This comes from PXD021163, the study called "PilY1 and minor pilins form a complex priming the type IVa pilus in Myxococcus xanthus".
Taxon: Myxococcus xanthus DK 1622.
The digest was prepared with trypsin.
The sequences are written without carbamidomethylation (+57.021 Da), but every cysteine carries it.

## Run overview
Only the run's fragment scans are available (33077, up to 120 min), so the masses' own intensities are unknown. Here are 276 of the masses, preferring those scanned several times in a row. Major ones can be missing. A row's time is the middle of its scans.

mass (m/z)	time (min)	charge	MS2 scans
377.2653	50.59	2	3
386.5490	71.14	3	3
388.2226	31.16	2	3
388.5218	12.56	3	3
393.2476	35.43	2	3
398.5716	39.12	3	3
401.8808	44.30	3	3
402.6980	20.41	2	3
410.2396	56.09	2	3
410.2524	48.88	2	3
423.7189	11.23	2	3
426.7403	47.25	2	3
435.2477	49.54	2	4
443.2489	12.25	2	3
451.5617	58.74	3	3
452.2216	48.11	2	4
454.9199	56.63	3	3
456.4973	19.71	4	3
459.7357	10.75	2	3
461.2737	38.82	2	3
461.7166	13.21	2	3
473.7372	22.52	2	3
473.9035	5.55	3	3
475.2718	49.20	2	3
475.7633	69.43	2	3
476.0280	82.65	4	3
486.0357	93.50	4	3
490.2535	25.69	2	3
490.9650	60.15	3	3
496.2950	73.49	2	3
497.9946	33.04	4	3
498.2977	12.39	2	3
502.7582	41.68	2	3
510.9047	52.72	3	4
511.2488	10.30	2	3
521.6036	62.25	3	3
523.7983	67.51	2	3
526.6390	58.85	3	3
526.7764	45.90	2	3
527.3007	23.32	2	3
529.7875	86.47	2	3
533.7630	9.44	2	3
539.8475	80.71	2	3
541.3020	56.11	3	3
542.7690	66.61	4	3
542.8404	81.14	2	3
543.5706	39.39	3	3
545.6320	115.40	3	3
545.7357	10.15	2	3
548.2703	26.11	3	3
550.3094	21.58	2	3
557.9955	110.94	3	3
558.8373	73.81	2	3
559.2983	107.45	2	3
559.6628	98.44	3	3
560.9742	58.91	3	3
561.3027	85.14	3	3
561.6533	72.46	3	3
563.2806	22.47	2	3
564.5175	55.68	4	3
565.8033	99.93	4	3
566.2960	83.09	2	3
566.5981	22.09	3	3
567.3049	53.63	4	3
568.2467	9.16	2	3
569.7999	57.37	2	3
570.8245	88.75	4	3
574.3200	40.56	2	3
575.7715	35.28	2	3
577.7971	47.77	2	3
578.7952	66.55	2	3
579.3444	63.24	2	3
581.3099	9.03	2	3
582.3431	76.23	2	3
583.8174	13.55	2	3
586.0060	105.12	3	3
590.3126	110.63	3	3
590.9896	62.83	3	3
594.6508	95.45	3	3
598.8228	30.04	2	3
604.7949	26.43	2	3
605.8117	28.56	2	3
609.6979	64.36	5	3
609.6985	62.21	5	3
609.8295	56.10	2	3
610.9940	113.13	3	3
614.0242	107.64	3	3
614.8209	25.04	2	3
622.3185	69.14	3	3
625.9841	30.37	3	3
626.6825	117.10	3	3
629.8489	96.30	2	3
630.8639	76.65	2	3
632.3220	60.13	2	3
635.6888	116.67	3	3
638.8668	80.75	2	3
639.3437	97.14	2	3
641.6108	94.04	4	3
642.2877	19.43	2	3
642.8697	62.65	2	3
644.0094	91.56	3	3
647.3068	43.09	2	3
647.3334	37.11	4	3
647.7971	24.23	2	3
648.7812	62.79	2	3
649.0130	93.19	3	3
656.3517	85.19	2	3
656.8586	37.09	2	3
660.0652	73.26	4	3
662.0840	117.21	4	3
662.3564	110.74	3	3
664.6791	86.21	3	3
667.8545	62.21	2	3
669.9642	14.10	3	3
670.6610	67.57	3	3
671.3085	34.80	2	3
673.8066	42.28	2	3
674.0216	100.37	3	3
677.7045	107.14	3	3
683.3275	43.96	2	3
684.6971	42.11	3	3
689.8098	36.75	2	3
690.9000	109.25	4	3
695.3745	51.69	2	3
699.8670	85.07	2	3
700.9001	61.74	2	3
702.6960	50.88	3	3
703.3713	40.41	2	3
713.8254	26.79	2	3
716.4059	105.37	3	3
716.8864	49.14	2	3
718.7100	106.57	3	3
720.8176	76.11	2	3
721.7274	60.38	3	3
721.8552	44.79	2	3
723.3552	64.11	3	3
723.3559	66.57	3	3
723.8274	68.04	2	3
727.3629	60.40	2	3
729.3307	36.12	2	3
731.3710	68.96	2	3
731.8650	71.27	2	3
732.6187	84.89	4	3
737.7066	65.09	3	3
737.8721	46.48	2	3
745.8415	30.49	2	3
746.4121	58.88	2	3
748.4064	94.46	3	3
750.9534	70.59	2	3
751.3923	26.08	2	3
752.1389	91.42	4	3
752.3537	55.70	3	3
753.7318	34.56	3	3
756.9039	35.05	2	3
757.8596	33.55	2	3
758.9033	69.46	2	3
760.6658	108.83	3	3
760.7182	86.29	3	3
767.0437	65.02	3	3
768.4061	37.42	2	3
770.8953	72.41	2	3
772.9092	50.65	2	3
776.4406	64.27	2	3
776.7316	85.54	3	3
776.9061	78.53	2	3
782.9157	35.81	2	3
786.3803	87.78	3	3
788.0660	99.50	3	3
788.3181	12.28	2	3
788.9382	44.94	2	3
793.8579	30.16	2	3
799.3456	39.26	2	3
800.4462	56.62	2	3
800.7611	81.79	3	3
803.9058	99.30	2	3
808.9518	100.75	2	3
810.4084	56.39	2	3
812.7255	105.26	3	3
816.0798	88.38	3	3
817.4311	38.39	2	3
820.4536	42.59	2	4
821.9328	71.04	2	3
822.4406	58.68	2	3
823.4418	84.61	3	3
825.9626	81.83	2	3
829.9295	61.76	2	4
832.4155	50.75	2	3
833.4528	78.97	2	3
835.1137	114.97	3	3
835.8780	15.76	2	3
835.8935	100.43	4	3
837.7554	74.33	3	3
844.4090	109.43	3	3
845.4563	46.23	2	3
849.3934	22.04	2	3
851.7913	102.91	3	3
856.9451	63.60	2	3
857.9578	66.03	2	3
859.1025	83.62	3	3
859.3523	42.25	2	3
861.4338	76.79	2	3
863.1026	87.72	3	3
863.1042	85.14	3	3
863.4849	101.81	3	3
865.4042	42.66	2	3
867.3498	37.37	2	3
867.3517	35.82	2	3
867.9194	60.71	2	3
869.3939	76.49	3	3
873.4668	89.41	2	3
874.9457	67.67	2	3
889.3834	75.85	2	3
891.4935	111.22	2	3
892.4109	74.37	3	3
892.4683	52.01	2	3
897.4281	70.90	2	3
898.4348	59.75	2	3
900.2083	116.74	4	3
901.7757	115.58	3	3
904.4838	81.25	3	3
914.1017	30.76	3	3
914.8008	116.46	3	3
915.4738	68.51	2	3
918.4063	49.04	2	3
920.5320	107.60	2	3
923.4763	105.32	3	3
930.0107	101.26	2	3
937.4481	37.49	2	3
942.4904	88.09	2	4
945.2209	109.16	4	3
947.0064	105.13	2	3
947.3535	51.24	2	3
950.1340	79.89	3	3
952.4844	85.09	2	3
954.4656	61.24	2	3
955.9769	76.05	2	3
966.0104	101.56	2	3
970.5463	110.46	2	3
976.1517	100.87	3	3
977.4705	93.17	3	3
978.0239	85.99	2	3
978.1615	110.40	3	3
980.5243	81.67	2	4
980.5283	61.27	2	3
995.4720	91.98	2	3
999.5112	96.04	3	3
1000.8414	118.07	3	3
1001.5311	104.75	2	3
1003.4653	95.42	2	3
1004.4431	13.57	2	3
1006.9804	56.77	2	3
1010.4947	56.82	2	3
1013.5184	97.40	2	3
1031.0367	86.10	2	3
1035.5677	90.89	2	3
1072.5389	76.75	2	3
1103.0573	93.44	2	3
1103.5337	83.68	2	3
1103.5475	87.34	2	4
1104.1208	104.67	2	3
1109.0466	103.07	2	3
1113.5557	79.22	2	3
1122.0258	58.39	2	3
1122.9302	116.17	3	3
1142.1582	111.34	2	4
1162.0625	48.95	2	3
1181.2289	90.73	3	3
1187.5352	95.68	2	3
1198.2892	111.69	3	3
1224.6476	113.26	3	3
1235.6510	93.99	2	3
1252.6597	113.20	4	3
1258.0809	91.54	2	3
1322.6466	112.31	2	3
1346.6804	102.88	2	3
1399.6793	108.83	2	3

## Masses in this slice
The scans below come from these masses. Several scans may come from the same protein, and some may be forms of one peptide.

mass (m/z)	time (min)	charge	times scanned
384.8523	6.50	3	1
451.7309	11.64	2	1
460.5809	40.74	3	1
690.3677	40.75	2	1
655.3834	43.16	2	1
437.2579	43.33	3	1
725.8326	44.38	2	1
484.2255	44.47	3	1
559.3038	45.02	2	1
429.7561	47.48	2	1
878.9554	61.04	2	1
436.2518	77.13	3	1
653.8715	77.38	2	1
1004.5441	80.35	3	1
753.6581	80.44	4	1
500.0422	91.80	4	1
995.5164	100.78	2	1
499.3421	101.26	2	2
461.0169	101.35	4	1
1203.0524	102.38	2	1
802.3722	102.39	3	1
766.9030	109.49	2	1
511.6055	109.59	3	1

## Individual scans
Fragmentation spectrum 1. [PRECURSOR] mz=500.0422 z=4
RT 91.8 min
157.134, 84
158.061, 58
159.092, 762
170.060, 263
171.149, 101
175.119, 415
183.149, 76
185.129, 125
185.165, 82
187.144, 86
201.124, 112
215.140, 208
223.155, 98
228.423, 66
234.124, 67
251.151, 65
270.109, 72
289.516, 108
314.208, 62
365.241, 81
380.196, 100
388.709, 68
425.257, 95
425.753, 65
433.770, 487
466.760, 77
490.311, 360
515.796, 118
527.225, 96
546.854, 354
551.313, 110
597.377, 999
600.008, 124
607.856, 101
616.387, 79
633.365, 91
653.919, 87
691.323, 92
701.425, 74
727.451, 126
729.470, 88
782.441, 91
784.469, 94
Candidate: WDKNFLTLIHLTLARR
Assignment confidence: 99%
Source protein: FAD-binding FR-type domain-containing protein (MXAN_5336, Q1D1I7)
Explained peaks: 175.119 y1; 616.387 y5; 729.470 y6; 365.241 y6++; 433.770 y7++; 289.516 y7+++; 490.311 y8++; 546.854 y9++; 597.377 y10++; 653.919 y11++; 727.451 y12++; 784.469 y13++; 691.323 b5; 425.257 y7-NH3++; 527.225 b4-NH3; 157.134 int(LA-CO); 185.129 int(LA); 187.144 int(LT-CO); 215.140 int(LT); 223.155 int(IH-CO); 251.151 int(IH); 159.092 imm(W)

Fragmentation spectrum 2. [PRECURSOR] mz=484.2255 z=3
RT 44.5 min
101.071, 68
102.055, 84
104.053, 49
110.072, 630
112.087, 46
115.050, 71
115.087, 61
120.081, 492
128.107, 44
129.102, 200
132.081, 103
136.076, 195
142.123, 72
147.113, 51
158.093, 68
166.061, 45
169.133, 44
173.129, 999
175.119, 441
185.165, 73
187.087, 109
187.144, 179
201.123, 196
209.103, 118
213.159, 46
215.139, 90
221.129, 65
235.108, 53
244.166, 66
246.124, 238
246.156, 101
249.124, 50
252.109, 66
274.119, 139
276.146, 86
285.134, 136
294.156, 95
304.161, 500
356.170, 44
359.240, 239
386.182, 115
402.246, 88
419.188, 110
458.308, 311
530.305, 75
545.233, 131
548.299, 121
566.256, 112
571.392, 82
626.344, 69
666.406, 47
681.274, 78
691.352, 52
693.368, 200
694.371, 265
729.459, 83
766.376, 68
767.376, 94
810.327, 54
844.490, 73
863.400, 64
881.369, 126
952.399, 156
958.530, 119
Candidate: LTFHAAEDFDER
Assignment confidence: 99%
Source protein: FHA domain-containing protein (MXAN_0883, Q1DDX9)
Explained peaks: 175.119 y1; 304.161 y2; 419.188 y3; 566.256 y4; 810.327 y6; 881.369 y7; 952.399 y8; 545.233 y9++; 215.139 b2; 158.093 y1-NH3; 187.144 a2; 356.170 int(FHA); 386.182 int(TFH); 102.055 imm(E); 110.072 imm(H); 112.087 imm(R-NH3); 120.081 imm(F)

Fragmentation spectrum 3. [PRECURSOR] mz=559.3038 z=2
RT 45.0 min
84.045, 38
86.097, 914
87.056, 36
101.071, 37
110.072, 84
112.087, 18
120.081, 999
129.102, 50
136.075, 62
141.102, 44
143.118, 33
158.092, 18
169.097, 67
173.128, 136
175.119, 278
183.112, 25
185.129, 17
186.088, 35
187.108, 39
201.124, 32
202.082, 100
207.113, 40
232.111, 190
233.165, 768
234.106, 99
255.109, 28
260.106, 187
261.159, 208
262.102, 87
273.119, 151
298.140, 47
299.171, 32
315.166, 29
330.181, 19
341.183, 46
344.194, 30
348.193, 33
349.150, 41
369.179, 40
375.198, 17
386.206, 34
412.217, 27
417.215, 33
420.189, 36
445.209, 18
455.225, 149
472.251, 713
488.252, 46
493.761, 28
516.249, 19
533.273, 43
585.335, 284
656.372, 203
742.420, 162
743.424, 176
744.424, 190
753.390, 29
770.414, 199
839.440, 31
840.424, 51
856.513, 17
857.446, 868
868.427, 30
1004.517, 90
Candidate: LFSNALPAER
Assignment confidence: 99%
Source protein: FAD-binding FR-type domain-containing protein (MXAN_5336, Q1D1I7)
Explained peaks: 175.119 y1; 375.198 y3; 472.251 y4; 585.335 y5; 656.372 y6; 770.414 y7; 857.446 y8; 1004.517 y9; 261.159 b2; 348.193 b3; 533.273 b5; 158.092 y1-NH3; 455.225 y4-NH3; 753.390 y7-NH3; 839.440 y8-H2O; 840.424 y8-NH3; 493.761 y9-H2O++; 330.181 b3-H2O; 445.209 b4-NH3; 516.249 b5-NH3; 233.165 a2; 141.102 int(PA-CO); 169.097 int(PA); 185.129 int(AL); 186.088 int(NA); 202.082 int(SN); 255.109 int(SNA-H2O); 273.119 int(SNA); 298.140 int(PAE); 299.171 int(NAL); 349.150 int(FSN); 386.206 int(SNAL); 420.189 int(FSNA); 84.045 imm(E-H2O); 86.097 imm(L/I); 87.056 imm(N); 112.087 imm(R-NH3); 120.081 imm(F)

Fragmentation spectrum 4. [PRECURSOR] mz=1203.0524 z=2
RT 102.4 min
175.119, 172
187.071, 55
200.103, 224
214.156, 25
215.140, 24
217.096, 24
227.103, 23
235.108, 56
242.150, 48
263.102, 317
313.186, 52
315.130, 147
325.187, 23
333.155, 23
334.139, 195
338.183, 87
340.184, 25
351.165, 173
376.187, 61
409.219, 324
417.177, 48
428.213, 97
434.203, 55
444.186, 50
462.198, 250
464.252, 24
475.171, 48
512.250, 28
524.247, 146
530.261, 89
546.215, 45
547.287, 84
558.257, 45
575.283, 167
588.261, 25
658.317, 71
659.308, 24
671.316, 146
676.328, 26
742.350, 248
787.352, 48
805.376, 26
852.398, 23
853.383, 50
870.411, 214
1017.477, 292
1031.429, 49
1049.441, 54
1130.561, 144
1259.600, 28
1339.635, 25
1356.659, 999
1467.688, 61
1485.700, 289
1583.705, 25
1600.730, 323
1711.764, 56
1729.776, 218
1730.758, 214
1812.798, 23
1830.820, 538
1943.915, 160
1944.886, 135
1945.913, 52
Candidate: FDAQLTEDEPELFQAFDAYR
Assignment confidence: 99%
Source protein: FAD-binding FR-type domain-containing protein (MXAN_5336, Q1D1I7)
Explained peaks: 175.119 y1; 338.183 y2; 409.219 y3; 524.247 y4; 671.316 y5; 742.350 y6; 870.411 y7; 1017.477 y8; 1130.561 y9; 1259.600 y10; 1356.659 y11; 1485.700 y12; 1600.730 y13; 1729.776 y14; 1830.820 y15; 1943.915 y16; 263.102 b2; 334.139 b3; 462.198 b4; 575.283 b5; 676.328 b6; 805.376 b7; 1049.441 b9; 852.398 y7-H2O; 853.383 y7-NH3; 1339.635 y11-NH3; 1467.688 y12-H2O; 1583.705 y13-NH3; 1711.764 y14-H2O; 1812.798 y15-H2O; 444.186 b4-H2O; 558.257 b5-NH3; 658.317 b6-H2O; 659.308 b6-NH3; 1031.429 b9-H2O; 235.108 a2; 434.203 a4; 547.287 a5; 187.071 int(DA); 200.103 int(AQ); 214.156 int(QL-CO); 215.140 int(LT); 227.103 int(EP); 242.150 int(QL); 313.186 int(AQL); 315.130 int(DAQ); 340.184 int(PEL); 428.213 int(DAQL)

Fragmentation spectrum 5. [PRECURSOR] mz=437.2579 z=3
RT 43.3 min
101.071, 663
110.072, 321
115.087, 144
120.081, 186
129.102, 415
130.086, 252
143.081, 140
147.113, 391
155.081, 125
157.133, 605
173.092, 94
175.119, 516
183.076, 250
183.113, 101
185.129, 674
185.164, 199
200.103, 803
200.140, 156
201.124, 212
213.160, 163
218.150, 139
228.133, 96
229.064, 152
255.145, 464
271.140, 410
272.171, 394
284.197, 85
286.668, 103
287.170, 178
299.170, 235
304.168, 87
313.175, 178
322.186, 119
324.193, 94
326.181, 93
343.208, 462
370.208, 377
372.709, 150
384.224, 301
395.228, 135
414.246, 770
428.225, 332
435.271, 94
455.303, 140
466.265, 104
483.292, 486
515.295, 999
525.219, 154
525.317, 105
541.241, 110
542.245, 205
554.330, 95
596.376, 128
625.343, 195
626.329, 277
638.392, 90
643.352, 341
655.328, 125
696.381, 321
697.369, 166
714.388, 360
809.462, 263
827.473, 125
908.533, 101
Candidate: IAAQVLAQTAAPR
Assignment confidence: 99%
Source protein: FHA domain-containing protein (MXAN_0883, Q1DDX9)
Explained peaks: 175.119 y1; 272.171 y2; 343.208 y3; 414.246 y4; 515.295 y5; 643.352 y6; 714.388 y7; 827.473 y8; 185.129 b2; 384.224 b4; 483.292 b5; 596.376 b6; 255.145 y2-NH3; 326.181 y3-NH3; 625.343 y6-H2O; 626.329 y6-NH3; 313.175 y6-H2O++; 696.381 y7-H2O; 697.369 y7-NH3; 809.462 y8-H2O; 908.533 y9-H2O; 466.265 b5-NH3; 157.133 a2; 115.087 int(AA-CO); 143.081 int(AA); 155.081 int(TA-H2O); 173.092 int(TA); 185.164 int(VL-CO); 200.103 int(AQ); 200.140 int(QV-CO); 213.160 int(VL); 228.133 int(QV); 271.140 int(AAQ); 284.197 int(VLA); 299.170 int(AQV); 370.208 int(AAQV); 101.071 imm(Q)

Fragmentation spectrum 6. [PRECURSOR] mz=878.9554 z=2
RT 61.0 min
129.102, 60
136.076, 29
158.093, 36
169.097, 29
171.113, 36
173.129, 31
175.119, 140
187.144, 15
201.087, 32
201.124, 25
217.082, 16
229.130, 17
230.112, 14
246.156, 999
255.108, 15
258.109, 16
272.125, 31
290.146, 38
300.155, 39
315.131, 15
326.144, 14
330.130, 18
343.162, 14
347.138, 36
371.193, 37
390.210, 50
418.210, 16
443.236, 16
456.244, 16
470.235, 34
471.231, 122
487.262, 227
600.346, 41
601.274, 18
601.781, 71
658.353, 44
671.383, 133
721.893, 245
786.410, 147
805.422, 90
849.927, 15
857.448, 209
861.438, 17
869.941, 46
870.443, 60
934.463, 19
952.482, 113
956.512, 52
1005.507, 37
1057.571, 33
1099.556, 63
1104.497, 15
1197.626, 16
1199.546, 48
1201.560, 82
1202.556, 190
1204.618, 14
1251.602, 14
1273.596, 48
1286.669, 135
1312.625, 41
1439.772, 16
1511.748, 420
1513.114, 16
Candidate: GAADRPALAEFPSLDAR
Assignment confidence: 99%
Source protein: FAD-binding FR-type domain-containing protein (MXAN_5336, Q1D1I7)
Explained peaks: 175.119 y1; 246.156 y2; 658.353 y6; 805.422 y7; 934.463 y8; 1005.507 y9; 1286.669 y12; 721.893 y13++; 315.131 b4; 471.231 b5; 952.482 b10; 1099.556 b11; 1511.748 b15; 158.093 y1-NH3; 229.130 y2-NH3; 443.236 a5; 869.941 parent-H2O++; 870.443 parent-NH3++; 169.097 int(PA); 173.129 int(SL-CO); 201.087 int(AE); 201.124 int(SL); 258.109 int(AAD); 300.155 int(LDA)
Looks chimeric with: VDDEGNTIKDETDFTVADAIPGSAR [z=3] - 330.130 b3; 390.210 y4; 487.262 y5; 600.346 y6; 671.383 y7; 786.410 y8; 857.448 y9; 956.512 y10; 1057.571 y11

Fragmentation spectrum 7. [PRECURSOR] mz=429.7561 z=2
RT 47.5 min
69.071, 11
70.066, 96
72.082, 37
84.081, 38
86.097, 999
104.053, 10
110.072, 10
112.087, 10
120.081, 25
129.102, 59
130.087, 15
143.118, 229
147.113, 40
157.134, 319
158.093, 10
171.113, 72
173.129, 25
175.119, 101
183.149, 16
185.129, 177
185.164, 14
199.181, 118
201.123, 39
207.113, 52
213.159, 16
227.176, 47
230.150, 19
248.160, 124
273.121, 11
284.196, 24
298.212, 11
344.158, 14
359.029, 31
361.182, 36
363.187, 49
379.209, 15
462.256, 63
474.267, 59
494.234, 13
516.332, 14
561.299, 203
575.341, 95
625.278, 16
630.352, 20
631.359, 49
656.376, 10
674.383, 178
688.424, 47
Candidate: ALLSLADR
Assignment confidence: 99%
Source protein: FAD-binding FR-type domain-containing protein (MXAN_5336, Q1D1I7)
Explained peaks: 175.119 y1; 361.182 y3; 474.267 y4; 561.299 y5; 674.383 y6; 185.129 b2; 298.212 b3; 158.093 y1-NH3; 273.121 y2-NH3; 344.158 y3-NH3; 656.376 y6-H2O; 157.134 a2; 173.129 int(LS-CO); 199.181 int(LL-CO); 201.123 int(LS); 227.176 int(LL); 86.097 imm(L/I); 112.087 imm(R-NH3)
Looks chimeric with: GLILVDTK [z=2] - 147.113 y1; 171.113 b2; 248.160 y2; 284.196 b3; 363.187 y3; 462.256 y4; 575.341 y5; 688.424 y6

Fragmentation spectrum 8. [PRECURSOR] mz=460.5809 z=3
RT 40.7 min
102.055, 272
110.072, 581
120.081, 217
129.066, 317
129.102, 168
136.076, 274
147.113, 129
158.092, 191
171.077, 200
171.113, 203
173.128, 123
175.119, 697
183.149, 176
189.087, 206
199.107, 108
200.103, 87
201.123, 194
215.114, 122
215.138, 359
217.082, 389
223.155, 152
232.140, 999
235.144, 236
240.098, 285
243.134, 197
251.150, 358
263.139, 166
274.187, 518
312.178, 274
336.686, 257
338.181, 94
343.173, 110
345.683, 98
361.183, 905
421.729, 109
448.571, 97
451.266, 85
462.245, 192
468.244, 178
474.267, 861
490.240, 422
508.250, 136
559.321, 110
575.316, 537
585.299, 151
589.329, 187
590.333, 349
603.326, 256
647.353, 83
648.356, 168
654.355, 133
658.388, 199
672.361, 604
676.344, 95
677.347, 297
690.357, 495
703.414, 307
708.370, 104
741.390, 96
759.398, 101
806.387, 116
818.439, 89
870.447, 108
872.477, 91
Candidate: EQLHLSPTLEGR
Assignment confidence: 99%
Source protein: FHA domain-containing protein (MXAN_0883, Q1DDX9)
Explained peaks: 175.119 y1; 232.140 y2; 361.183 y3; 474.267 y4; 575.316 y5; 672.361 y6; 336.686 y6++; 759.398 y7; 872.477 y8; 508.250 b4; 708.370 b6; 158.092 y1-NH3; 215.114 y2-NH3; 343.173 y3-H2O; 654.355 y6-H2O; 741.390 y7-H2O; 240.098 b2-H2O; 490.240 b4-H2O; 603.326 b5-H2O; 690.357 b6-H2O; 345.683 b6-H2O++; 102.055 a1; 171.113 int(PT-CO); 173.128 int(LS-CO); 199.107 int(PT); 201.123 int(LS); 215.138 int(TL); 223.155 int(LH-CO); 243.134 int(LE); 251.150 int(LH); 338.181 int(HLS); 451.266 int(LHLS); 110.072 imm(H)

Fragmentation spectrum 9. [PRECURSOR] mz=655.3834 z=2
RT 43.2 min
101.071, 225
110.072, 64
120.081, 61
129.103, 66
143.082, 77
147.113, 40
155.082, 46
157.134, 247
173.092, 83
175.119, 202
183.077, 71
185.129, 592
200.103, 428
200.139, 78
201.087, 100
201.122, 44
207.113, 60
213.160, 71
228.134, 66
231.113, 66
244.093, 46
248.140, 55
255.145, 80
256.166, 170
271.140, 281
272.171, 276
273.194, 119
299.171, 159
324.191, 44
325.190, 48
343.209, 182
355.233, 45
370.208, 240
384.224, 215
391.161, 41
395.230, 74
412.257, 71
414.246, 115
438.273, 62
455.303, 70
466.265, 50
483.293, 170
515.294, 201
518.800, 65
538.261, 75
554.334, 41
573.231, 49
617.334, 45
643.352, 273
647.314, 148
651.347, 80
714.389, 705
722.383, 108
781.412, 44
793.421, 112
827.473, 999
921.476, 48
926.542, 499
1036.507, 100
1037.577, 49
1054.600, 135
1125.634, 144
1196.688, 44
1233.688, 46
Same neutral mass as scan 5, in a different charge state and at about the same time. Shared peaks include scan 5's y1, y2, y3, y4, y5, y6, y7 and y8.
Candidate: IAAQVLAQTAAPR
Assignment confidence: 99%
Source protein: FHA domain-containing protein (MXAN_0883, Q1DDX9)
Explained peaks: 175.119 y1; 272.171 y2; 343.209 y3; 414.246 y4; 515.294 y5; 643.352 y6; 714.389 y7; 827.473 y8; 926.542 y9; 1054.600 y10; 1125.634 y11; 185.129 b2; 256.166 b3; 384.224 b4; 483.293 b5; 255.145 y2-NH3; 1037.577 y10-NH3; 518.800 y10-H2O++; 466.265 b5-NH3; 157.134 a2; 143.082 int(AA); 155.082 int(TA-H2O); 173.092 int(TA); 200.103 int(AQ); 200.139 int(QV-CO); 213.160 int(VL); 228.134 int(QV); 271.140 int(AAQ); 299.171 int(AQV); 370.208 int(AAQV); 412.257 int(AQVL); 101.071 imm(Q)
Looks chimeric with: QFDQAALAYER [z=2] - 391.161 b3; 538.261 y4; 651.347 y5; 722.383 y6; 793.421 y7; 921.476 y8; 1036.507 y9

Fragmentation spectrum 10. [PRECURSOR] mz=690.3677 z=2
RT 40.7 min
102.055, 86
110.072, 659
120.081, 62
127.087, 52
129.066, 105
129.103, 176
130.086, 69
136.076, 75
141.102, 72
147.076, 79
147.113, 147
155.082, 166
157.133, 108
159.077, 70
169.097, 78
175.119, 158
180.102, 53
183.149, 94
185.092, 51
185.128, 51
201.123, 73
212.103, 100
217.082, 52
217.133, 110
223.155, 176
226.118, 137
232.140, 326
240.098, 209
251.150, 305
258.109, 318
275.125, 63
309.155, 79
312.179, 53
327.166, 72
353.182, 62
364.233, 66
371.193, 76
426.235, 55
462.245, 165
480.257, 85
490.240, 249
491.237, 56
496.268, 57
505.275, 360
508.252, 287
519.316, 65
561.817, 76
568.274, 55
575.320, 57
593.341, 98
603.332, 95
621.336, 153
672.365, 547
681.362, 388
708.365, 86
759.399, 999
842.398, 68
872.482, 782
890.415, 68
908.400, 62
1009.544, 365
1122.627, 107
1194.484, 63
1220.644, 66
The same neutral mass as scan 8, at another charge and at about the same time. Shared peaks include scan 8's b4, b6, y1, y2, y5, y6, y7 and y8.
Candidate: EQLHLSPTLEGR
Assignment confidence: 99%
Source protein: FHA domain-containing protein (MXAN_0883, Q1DDX9)
Explained peaks: 175.119 y1; 232.140 y2; 575.320 y5; 672.365 y6; 759.399 y7; 872.482 y8; 1009.544 y9; 505.275 y9++; 1122.627 y10; 561.817 y10++; 258.109 b2; 371.193 b3; 508.252 b4; 621.336 b5; 708.365 b6; 496.268 y9-H2O++; 240.098 b2-H2O; 353.182 b3-H2O; 490.240 b4-H2O; 102.055 a1; 480.257 a4; 593.341 a5; 681.362 parent-H2O++; 185.092 int(SP); 201.123 int(LS); 223.155 int(LH-CO); 251.150 int(LH); 364.233 int(LHL); 110.072 imm(H)

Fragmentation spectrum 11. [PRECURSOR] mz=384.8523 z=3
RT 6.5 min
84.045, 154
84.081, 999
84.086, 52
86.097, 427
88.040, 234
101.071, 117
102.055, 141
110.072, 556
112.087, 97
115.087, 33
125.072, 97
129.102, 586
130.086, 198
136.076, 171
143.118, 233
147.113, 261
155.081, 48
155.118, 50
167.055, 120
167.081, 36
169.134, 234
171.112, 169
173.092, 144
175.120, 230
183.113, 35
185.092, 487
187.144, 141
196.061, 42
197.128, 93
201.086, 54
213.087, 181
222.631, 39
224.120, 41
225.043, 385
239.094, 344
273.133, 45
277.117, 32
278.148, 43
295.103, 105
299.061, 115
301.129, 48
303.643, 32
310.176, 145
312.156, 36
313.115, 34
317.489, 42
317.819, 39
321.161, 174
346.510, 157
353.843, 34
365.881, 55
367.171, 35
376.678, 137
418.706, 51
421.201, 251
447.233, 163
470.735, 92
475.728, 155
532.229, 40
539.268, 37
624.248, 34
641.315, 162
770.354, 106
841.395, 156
Candidate: DPVAEGHHYK
Assignment confidence: 99%
Source protein: FAD-binding FR-type domain-containing protein (MXAN_5336, Q1D1I7)
Explained peaks: 147.113 y1; 310.176 y2; 447.233 y3; 224.120 y3++; 641.315 y5; 321.161 y5++; 770.354 y6; 841.395 y7; 421.201 y7++; 470.735 y8++; 346.510 y9+++; 213.087 b2; 312.156 b3; 129.102 y1-H2O; 130.086 y1-NH3; 376.678 y6-H2O++; 88.040 a1; 185.092 a2; 84.045 imm(E-H2O); 84.081 imm(K-NH3); 102.055 imm(E); 110.072 imm(H); 136.076 imm(Y)

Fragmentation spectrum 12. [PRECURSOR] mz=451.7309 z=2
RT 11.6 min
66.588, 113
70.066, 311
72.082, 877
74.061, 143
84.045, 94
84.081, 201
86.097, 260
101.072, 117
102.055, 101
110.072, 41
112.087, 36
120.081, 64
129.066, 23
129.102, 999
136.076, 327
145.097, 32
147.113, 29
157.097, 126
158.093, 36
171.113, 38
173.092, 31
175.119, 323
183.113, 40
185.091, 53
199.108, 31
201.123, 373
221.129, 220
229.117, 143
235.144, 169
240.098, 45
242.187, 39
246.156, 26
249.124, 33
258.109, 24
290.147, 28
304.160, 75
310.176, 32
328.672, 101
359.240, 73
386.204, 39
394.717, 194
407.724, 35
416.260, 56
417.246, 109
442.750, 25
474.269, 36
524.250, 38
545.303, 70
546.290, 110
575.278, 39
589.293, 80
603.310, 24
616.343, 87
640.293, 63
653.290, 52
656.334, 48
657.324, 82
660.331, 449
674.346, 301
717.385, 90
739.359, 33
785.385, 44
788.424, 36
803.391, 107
Candidate: VEQELER
Assignment confidence: 99%
Source protein: FAD-binding FR-type domain-containing protein (MXAN_5336, Q1D1I7)
Explained peaks: 175.119 y1; 304.160 y2; 417.246 y3; 546.290 y4; 674.346 y5; 803.391 y6; 229.117 b2; 158.093 y1-NH3; 656.334 y5-H2O; 657.324 y5-NH3; 328.672 y5-H2O++; 785.385 y6-H2O; 201.123 a2; 72.082 imm(V); 84.045 imm(E-H2O); 86.097 imm(L/I); 101.072 imm(Q); 102.055 imm(E); 112.087 imm(R-NH3)
Looks chimeric with: LKGEDLAR [z=2] - 242.187 b2; 246.156 y2; 359.240 y3; 474.269 y4; 603.310 y5; 660.331 y6; 788.424 y7

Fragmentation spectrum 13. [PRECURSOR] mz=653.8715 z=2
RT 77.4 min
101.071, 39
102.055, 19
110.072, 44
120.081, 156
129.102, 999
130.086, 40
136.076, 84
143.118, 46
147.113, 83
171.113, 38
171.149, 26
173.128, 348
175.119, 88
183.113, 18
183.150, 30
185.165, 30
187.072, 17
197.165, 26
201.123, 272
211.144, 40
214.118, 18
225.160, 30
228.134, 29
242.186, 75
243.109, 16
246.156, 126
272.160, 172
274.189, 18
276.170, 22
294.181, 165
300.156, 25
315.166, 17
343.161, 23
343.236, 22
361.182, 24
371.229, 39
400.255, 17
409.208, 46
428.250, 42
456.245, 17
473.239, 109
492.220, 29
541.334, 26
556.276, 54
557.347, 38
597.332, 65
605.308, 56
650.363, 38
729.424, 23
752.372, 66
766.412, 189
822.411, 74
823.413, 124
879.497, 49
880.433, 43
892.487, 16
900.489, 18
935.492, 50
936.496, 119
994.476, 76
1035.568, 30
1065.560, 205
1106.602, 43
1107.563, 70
Candidate: LKGELPLFDFK
Assignment confidence: 99%
Source protein: FAD-binding FR-type domain-containing protein (MXAN_5336, Q1D1I7)
Explained peaks: 147.113 y1; 294.181 y2; 409.208 y3; 556.276 y4; 766.412 y6; 879.497 y7; 1065.560 y9; 597.332 y10++; 242.186 b2; 428.250 b4; 541.334 b5; 129.102 y1-H2O; 130.086 y1-NH3; 276.170 y2-H2O; 225.160 b2-NH3; 400.255 a4; 300.156 int(GEL); 315.166 int(KGE); 473.239 int(PLFD); 102.055 imm(E); 120.081 imm(F)
Looks chimeric with: TVLNQFLMDAR [z=2] - 175.119 y1; 201.123 b2; 246.156 y2; 361.182 y3; 492.220 y4; 605.308 y5; 752.372 y6; 880.433 y7; 994.476 y8; 1107.563 y9

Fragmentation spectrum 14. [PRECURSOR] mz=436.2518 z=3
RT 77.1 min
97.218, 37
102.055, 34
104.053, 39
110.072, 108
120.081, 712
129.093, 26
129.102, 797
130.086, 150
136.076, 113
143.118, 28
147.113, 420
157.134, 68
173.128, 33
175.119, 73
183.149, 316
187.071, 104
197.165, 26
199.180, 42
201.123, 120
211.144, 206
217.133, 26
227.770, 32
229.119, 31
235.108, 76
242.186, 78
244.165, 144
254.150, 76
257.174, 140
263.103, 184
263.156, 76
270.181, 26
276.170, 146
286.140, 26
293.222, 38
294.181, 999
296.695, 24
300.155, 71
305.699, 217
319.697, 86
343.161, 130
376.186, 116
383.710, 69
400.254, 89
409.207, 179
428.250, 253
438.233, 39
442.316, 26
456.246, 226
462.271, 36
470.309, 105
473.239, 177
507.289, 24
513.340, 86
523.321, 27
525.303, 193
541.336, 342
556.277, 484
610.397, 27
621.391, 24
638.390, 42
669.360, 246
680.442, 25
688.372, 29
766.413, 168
The same neutral mass as scan 13, in a different charge state and at about the same time. Recurring here: that scan's b2, b4, b5, y1, y2, y3, y4 and y6.
Candidate: LKGELPLFDFK
Assignment confidence: 99%
Source protein: FAD-binding FR-type domain-containing protein (MXAN_5336, Q1D1I7)
Explained peaks: 147.113 y1; 294.181 y2; 409.207 y3; 556.277 y4; 669.360 y5; 766.413 y6; 383.710 y6++; 242.186 b2; 428.250 b4; 541.336 b5; 638.390 b6; 319.697 b6++; 507.289 b9++; 129.102 y1-H2O; 130.086 y1-NH3; 276.170 y2-H2O; 523.321 b5-H2O; 400.254 a4; 513.340 a5; 183.149 int(LP-CO); 187.071 int(GE); 211.144 int(LP); 235.108 int(FD-CO); 263.103 int(FD); 300.155 int(GEL); 376.186 int(LFD); 473.239 int(PLFD); 102.055 imm(E); 120.081 imm(F)

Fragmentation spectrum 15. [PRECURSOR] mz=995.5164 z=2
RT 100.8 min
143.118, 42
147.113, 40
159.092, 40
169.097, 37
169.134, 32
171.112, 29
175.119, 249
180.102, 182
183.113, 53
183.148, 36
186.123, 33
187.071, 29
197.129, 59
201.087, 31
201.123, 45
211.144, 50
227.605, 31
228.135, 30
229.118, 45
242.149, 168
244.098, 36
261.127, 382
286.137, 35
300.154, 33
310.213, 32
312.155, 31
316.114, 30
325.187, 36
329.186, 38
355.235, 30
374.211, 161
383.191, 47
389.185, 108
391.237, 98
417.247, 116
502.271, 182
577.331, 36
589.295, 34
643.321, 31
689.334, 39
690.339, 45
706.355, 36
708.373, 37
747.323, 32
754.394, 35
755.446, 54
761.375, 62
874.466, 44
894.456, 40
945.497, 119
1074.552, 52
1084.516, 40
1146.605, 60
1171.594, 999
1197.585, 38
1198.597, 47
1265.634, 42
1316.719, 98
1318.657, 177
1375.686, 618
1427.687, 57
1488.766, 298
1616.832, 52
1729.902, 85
Candidate: LM(ox)LQLGFPEALATGDLER
Assignment confidence: 99%
Source protein: FAD-binding FR-type domain-containing protein (MXAN_5336, Q1D1I7)
Explained peaks: 175.119 y1; 417.247 y3; 589.295 y5; 690.339 y6; 761.375 y7; 874.466 y8; 945.497 y9; 1074.552 y10; 1171.594 y11; 1318.657 y12; 1375.686 y13; 1488.766 y14; 1616.832 y15; 1729.902 y16; 261.127 b2; 374.211 b3; 502.271 b4; 197.129 b2-CH4SO; 310.213 b3-CH4SO; 755.446 b7-CH4SO; 143.118 int(LG-CO); 171.112 int(LG); 201.087 int(EA); 201.123 int(DL-CO); 229.118 int(DL); 242.149 int(LQ); 286.137 int(GDL); 355.235 int(LQL); 389.185 int(M(ox)LQ)

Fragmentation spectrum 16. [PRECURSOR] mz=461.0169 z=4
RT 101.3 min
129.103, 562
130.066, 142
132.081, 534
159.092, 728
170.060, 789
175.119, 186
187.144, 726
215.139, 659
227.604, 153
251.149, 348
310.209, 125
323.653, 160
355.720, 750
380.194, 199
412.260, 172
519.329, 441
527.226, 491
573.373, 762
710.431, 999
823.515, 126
Against scan 1, the neutral mass is about 156.10 Da lighter. Shared peaks include scan 1's y1. Shifted by that mass, divided by the ion's charge: scan 1's y6 to 573.373 (y5 here), y7++ to 355.720 (y6++ here), y8++ to 412.260 (y7++ here), y10++ to 519.329 (y9++ here).
Candidate: WDKNFLTLIHLTLAR
Assignment confidence: 90%
Source protein: FAD-binding FR-type domain-containing protein (MXAN_5336, Q1D1I7)
Explained peaks: 175.119 y1; 573.373 y5; 710.431 y6; 355.720 y6++; 823.515 y7; 412.260 y7++; 519.329 y9++; 527.226 b4-NH3; 187.144 int(LT-CO); 215.139 int(LT); 251.149 int(IH); 159.092 imm(W)

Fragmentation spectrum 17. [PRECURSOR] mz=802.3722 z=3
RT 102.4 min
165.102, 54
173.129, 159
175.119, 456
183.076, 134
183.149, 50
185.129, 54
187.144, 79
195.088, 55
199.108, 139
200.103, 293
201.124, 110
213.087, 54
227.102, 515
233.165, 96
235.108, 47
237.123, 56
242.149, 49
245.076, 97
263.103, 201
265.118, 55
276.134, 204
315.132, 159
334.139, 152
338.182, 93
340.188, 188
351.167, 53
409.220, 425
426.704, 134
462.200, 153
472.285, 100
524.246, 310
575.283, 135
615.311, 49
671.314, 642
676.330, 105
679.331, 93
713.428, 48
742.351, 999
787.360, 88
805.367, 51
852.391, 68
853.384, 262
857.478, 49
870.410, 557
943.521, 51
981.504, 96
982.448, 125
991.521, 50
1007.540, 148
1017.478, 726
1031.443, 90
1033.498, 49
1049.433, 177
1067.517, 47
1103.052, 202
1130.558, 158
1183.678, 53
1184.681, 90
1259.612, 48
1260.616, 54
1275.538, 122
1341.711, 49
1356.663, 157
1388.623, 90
The same neutral mass as scan 4, in a different charge state and at about the same time. Recurring here: that scan's y4, y5, y6, y7, y8, y9, y10 and y11.
Candidate: FDAQLTEDEPELFQAFDAYR
Assignment confidence: 99%
Source protein: FAD-binding FR-type domain-containing protein (MXAN_5336, Q1D1I7)
Explained peaks: 175.119 y1; 338.182 y2; 409.220 y3; 524.246 y4; 671.314 y5; 742.351 y6; 870.410 y7; 1017.478 y8; 1130.558 y9; 1259.612 y10; 1356.663 y11; 263.103 b2; 334.139 b3; 462.200 b4; 575.283 b5; 676.330 b6; 805.367 b7; 1049.433 b9; 1275.538 b11; 1388.623 b12; 853.384 y7-NH3; 426.704 y7-H2O++; 787.360 b7-H2O; 235.108 a2; 199.108 int(EP-CO); 200.103 int(AQ); 227.102 int(EP); 242.149 int(QL); 245.076 int(ED); 276.134 int(FQ); 315.132 int(DAQ); 340.188 int(PEL); 615.311 int(PELFQ); 1260.616 y10 isotope

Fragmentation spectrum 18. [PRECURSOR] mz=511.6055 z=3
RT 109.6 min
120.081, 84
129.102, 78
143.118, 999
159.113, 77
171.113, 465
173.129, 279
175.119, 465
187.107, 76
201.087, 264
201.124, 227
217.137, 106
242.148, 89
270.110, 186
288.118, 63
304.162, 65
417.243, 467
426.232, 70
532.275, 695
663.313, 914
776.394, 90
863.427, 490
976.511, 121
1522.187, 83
Candidate: GLAESVLSLMDLER
Assignment confidence: 99%
Source protein: FAD-binding FR-type domain-containing protein (MXAN_5336, Q1D1I7)
Explained peaks: 175.119 y1; 304.162 y2; 417.243 y3; 532.275 y4; 663.313 y5; 776.394 y6; 863.427 y7; 976.511 y8; 171.113 b2; 242.148 b3; 143.118 a2; 159.113 int(SV-CO); 173.129 int(LS-CO); 187.107 int(SV); 201.087 int(AE); 201.124 int(LS); 270.110 int(AES-H2O); 288.118 int(AES)

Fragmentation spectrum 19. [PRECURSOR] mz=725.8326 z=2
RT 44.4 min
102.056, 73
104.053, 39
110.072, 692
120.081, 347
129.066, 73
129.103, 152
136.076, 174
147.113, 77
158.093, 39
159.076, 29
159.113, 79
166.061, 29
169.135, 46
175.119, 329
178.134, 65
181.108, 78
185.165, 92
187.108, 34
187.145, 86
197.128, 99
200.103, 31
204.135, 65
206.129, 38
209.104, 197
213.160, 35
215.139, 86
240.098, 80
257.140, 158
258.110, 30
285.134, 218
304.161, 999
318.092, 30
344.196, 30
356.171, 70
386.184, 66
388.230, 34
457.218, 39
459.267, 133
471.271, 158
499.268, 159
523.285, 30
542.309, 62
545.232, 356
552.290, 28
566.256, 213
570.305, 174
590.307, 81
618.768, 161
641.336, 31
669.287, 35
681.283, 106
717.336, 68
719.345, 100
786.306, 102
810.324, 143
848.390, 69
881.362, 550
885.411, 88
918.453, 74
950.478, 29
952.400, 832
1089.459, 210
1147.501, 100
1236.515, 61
The same neutral mass as scan 2, in a different charge state and at about the same time. Recurring here: scan 2's b2, y1, y2, y4, y6, y7, y8 and y9++.
Candidate: LTFHAAEDFDER
Assignment confidence: 99%
Source protein: FHA domain-containing protein (MXAN_0883, Q1DDX9)
Explained peaks: 175.119 y1; 304.161 y2; 566.256 y4; 681.283 y5; 810.324 y6; 881.362 y7; 952.400 y8; 1089.459 y9; 545.232 y9++; 1236.515 y10; 618.768 y10++; 669.287 y11++; 215.139 b2; 499.268 b4; 570.305 b5; 641.336 b6; 885.411 b8; 1147.501 b10; 158.093 y1-NH3; 197.128 b2-H2O; 344.196 b3-H2O; 552.290 b5-H2O; 187.145 a2; 471.271 a4; 542.309 a5; 181.108 int(HA-CO); 209.104 int(HA); 257.140 int(FH-CO); 285.134 int(FH); 356.171 int(FHA); 386.184 int(TFH); 457.218 int(TFHA); 102.056 imm(E); 110.072 imm(H); 120.081 imm(F)

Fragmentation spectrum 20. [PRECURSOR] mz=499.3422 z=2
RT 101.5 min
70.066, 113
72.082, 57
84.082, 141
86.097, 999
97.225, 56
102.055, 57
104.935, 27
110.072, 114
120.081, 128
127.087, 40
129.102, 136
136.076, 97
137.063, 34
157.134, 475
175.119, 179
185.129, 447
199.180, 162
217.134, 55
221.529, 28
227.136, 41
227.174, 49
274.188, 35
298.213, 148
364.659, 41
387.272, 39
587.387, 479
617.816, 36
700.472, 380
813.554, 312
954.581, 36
Candidate: ALLLSLLVR
Assignment confidence: 99%
Source protein: FHA domain-containing protein (MXAN_0883, Q1DDX9)
Explained peaks: 175.119 y1; 274.188 y2; 387.272 y3; 587.387 y5; 700.472 y6; 813.554 y7; 185.129 b2; 298.213 b3; 157.134 a2; 199.180 int(LL-CO); 227.174 int(LL); 72.082 imm(V); 86.097 imm(L/I)

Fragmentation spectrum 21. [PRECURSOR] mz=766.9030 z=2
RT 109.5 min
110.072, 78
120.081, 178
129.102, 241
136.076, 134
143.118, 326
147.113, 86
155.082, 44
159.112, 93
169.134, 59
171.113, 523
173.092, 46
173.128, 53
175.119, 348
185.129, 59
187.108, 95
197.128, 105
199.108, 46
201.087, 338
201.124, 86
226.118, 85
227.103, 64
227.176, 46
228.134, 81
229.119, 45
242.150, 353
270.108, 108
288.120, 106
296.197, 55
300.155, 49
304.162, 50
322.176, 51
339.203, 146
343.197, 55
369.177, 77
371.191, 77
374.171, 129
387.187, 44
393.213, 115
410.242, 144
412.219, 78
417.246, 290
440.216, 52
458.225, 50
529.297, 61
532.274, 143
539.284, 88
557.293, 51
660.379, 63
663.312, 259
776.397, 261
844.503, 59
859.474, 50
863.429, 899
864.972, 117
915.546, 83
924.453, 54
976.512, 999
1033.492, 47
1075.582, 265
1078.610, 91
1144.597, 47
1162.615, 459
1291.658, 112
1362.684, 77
Same neutral mass as scan 18, at another charge and at about the same time. The peaks in common include scan 18's y1, y2, y3, y4, y5, y6, y7 and y8.
Candidate: GLAESVLSLMDLER
Assignment confidence: 99%
Source protein: FAD-binding FR-type domain-containing protein (MXAN_5336, Q1D1I7)
Explained peaks: 175.119 y1; 304.162 y2; 417.246 y3; 532.274 y4; 663.312 y5; 776.397 y6; 863.429 y7; 976.512 y8; 1075.582 y9; 1162.615 y10; 1291.658 y11; 1362.684 y12; 171.113 b2; 242.150 b3; 371.191 b4; 458.225 b5; 557.293 b6; 1144.597 y10-H2O; 440.216 b5-H2O; 539.284 b6-H2O; 143.118 a2; 343.197 a4; 529.297 a6; 159.112 int(SV-CO); 173.092 int(AE-CO); 173.128 int(LS-CO); 185.129 int(LA); 187.108 int(SV); 201.087 int(AE); 201.124 int(LS); 229.119 int(DL); 270.108 int(AES-H2O); 288.120 int(AES); 387.187 int(AESV)

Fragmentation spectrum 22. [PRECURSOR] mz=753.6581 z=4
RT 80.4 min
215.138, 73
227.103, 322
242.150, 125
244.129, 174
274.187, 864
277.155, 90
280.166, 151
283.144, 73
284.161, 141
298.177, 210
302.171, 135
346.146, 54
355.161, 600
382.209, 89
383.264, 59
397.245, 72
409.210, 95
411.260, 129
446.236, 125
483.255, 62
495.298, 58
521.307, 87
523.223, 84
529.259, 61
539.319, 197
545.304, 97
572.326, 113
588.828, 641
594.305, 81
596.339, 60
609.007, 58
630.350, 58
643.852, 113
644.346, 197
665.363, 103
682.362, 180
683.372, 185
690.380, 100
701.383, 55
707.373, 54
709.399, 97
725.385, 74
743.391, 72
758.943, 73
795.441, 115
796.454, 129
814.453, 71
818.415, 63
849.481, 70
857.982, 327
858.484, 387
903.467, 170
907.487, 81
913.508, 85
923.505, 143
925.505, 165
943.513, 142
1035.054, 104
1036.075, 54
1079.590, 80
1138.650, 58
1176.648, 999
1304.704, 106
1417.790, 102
Candidate: TVTLGGTALEPEQPTVLQPGVQLHVGDVR
Assignment confidence: 99%
Source protein: FHA domain-containing protein (MXAN_0883, Q1DDX9)
Explained peaks: 274.187 y2; 446.236 y4; 545.304 y5; 682.362 y6; 795.441 y7; 923.505 y8; 1079.590 y10; 1176.648 y11; 588.828 y11++; 1304.704 y12; 1417.790 y13; 709.399 y13++; 857.982 y16++; 572.326 y16+++; 1035.054 y19++; 690.380 y19+++; 302.171 b3; 630.350 b7; 701.383 b8; 943.513 b10; 643.852 y12-H2O++; 644.346 y12-NH3++; 913.508 y17-NH3++; 284.161 b3-H2O; 397.245 b4-H2O; 683.372 b8-H2O; 796.454 b9-H2O; 925.505 b10-H2O; 215.138 int(TL); 227.103 int(EP); 242.150 int(LQ); 280.166 int(PTV-H2O); 298.177 int(PTV); 355.161 int(PEQ); 382.209 int(QPGV); 411.260 int(PTVL); 539.319 int(PTVLQ); 858.484 y16++ isotope

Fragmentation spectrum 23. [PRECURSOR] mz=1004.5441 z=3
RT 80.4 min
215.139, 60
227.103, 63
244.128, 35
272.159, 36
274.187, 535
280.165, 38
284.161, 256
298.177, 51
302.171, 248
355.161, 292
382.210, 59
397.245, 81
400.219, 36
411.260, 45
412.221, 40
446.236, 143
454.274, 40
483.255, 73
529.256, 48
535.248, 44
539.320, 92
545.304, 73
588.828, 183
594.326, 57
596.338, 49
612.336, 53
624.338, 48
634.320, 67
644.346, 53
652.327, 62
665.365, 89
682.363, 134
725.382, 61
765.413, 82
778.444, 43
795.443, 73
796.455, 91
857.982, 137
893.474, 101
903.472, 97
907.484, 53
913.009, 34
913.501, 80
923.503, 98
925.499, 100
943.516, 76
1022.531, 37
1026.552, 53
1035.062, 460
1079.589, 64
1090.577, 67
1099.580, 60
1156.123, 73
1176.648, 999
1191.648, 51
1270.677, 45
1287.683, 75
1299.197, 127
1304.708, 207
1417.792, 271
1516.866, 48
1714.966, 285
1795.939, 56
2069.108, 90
Same neutral mass as scan 22, in a different charge state and at about the same time. The peaks in common include that scan's y8, y10, y11, y11++, y12, y13, y16++ and y19++.
Candidate: TVTLGGTALEPEQPTVLQPGVQLHVGDVR
Assignment confidence: 99%
Source protein: FHA domain-containing protein (MXAN_0883, Q1DDX9)
Explained peaks: 274.187 y2; 446.236 y4; 545.304 y5; 682.363 y6; 795.443 y7; 923.503 y8; 1079.589 y10; 1176.648 y11; 588.828 y11++; 1304.708 y12; 1417.792 y13; 1516.866 y14; 1714.966 y16; 857.982 y16++; 2069.108 y19; 1035.062 y19++; 1099.580 y20++; 1156.123 y21++; 1191.648 y22++; 1270.677 y24++; 1299.197 y25++; 302.171 b3; 943.516 b10; 1287.683 y12-NH3; 644.346 y12-NH3++; 913.009 y17-H2O++; 913.501 y17-NH3++; 1026.552 y19-NH3++; 1090.577 y20-H2O++; 284.161 b3-H2O; 397.245 b4-H2O; 612.336 b7-H2O; 796.455 b9-H2O; 925.499 b10-H2O; 215.139 int(TL); 227.103 int(EP); 272.159 int(TLG); 280.165 int(PTV-H2O); 298.177 int(PTV); 355.161 int(PEQ); 382.210 int(QPGV); 411.260 int(PTVL); 539.320 int(PTVLQ); 652.327 int(PEQPTV)

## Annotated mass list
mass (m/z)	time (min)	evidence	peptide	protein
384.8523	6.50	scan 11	DPVAEGHHYK	FAD-binding FR-type domain-containing protein (Q1D1I7)
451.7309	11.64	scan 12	VEQELER	FAD-binding FR-type domain-containing protein (Q1D1I7)
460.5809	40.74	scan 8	EQLHLSPTLEGR	FHA domain-containing protein (Q1DDX9)
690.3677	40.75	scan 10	EQLHLSPTLEGR	FHA domain-containing protein (Q1DDX9)
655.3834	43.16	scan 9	IAAQVLAQTAAPR	FHA domain-containing protein (Q1DDX9)
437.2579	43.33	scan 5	IAAQVLAQTAAPR	FHA domain-containing protein (Q1DDX9)
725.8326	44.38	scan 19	LTFHAAEDFDER	FHA domain-containing protein (Q1DDX9)
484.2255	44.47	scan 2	LTFHAAEDFDER	FHA domain-containing protein (Q1DDX9)
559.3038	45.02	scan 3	LFSNALPAER	FAD-binding FR-type domain-containing protein (Q1D1I7)
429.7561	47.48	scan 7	ALLSLADR	FAD-binding FR-type domain-containing protein (Q1D1I7)
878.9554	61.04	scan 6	GAADRPALAEFPSLDAR	FAD-binding FR-type domain-containing protein (Q1D1I7)
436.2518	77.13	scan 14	LKGELPLFDFK	FAD-binding FR-type domain-containing protein (Q1D1I7)
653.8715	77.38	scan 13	LKGELPLFDFK	FAD-binding FR-type domain-containing protein (Q1D1I7)
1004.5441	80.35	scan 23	TVTLGGTALEPEQPTVLQPGVQLHVGDVR	FHA domain-containing protein (Q1DDX9)
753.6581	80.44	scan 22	TVTLGGTALEPEQPTVLQPGVQLHVGDVR	FHA domain-containing protein (Q1DDX9)
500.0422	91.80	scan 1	WDKNFLTLIHLTLARR	FAD-binding FR-type domain-containing protein (Q1D1I7)
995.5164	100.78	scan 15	LM(ox)LQLGFPEALATGDLER	FAD-binding FR-type domain-containing protein (Q1D1I7)
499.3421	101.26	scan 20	ALLLSLLVR	FHA domain-containing protein (Q1DDX9)
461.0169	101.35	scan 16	WDKNFLTLIHLTLAR	FAD-binding FR-type domain-containing protein (Q1D1I7)
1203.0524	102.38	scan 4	FDAQLTEDEPELFQAFDAYR	FAD-binding FR-type domain-containing protein (Q1D1I7)
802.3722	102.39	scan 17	FDAQLTEDEPELFQAFDAYR	FAD-binding FR-type domain-containing protein (Q1D1I7)
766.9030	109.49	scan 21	GLAESVLSLMDLER	FAD-binding FR-type domain-containing protein (Q1D1I7)
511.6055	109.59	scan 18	GLAESVLSLMDLER	FAD-binding FR-type domain-containing protein (Q1D1I7)

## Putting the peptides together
- Scans 1, 3, 4, 6, 7, 11, 12, 13, 14, 15, 16, 17, 18 and 21: 11 peptides of FAD-binding FR-type domain-containing protein (MXAN_5336, Q1D1I7). These scans cover residues 40-59, 92-98, 103-113, 125-141, 144-185, 232-239, 336-345 and 537-552 of its 1259 residues.
- Scans 2, 5, 8, 9, 10, 19, 20, 22 and 23: 5 peptides of FHA domain-containing protein (MXAN_0883, Q1DDX9). These scans cover residues 58-66, 154-165, 176-216 and 220-232 of its 232 residues.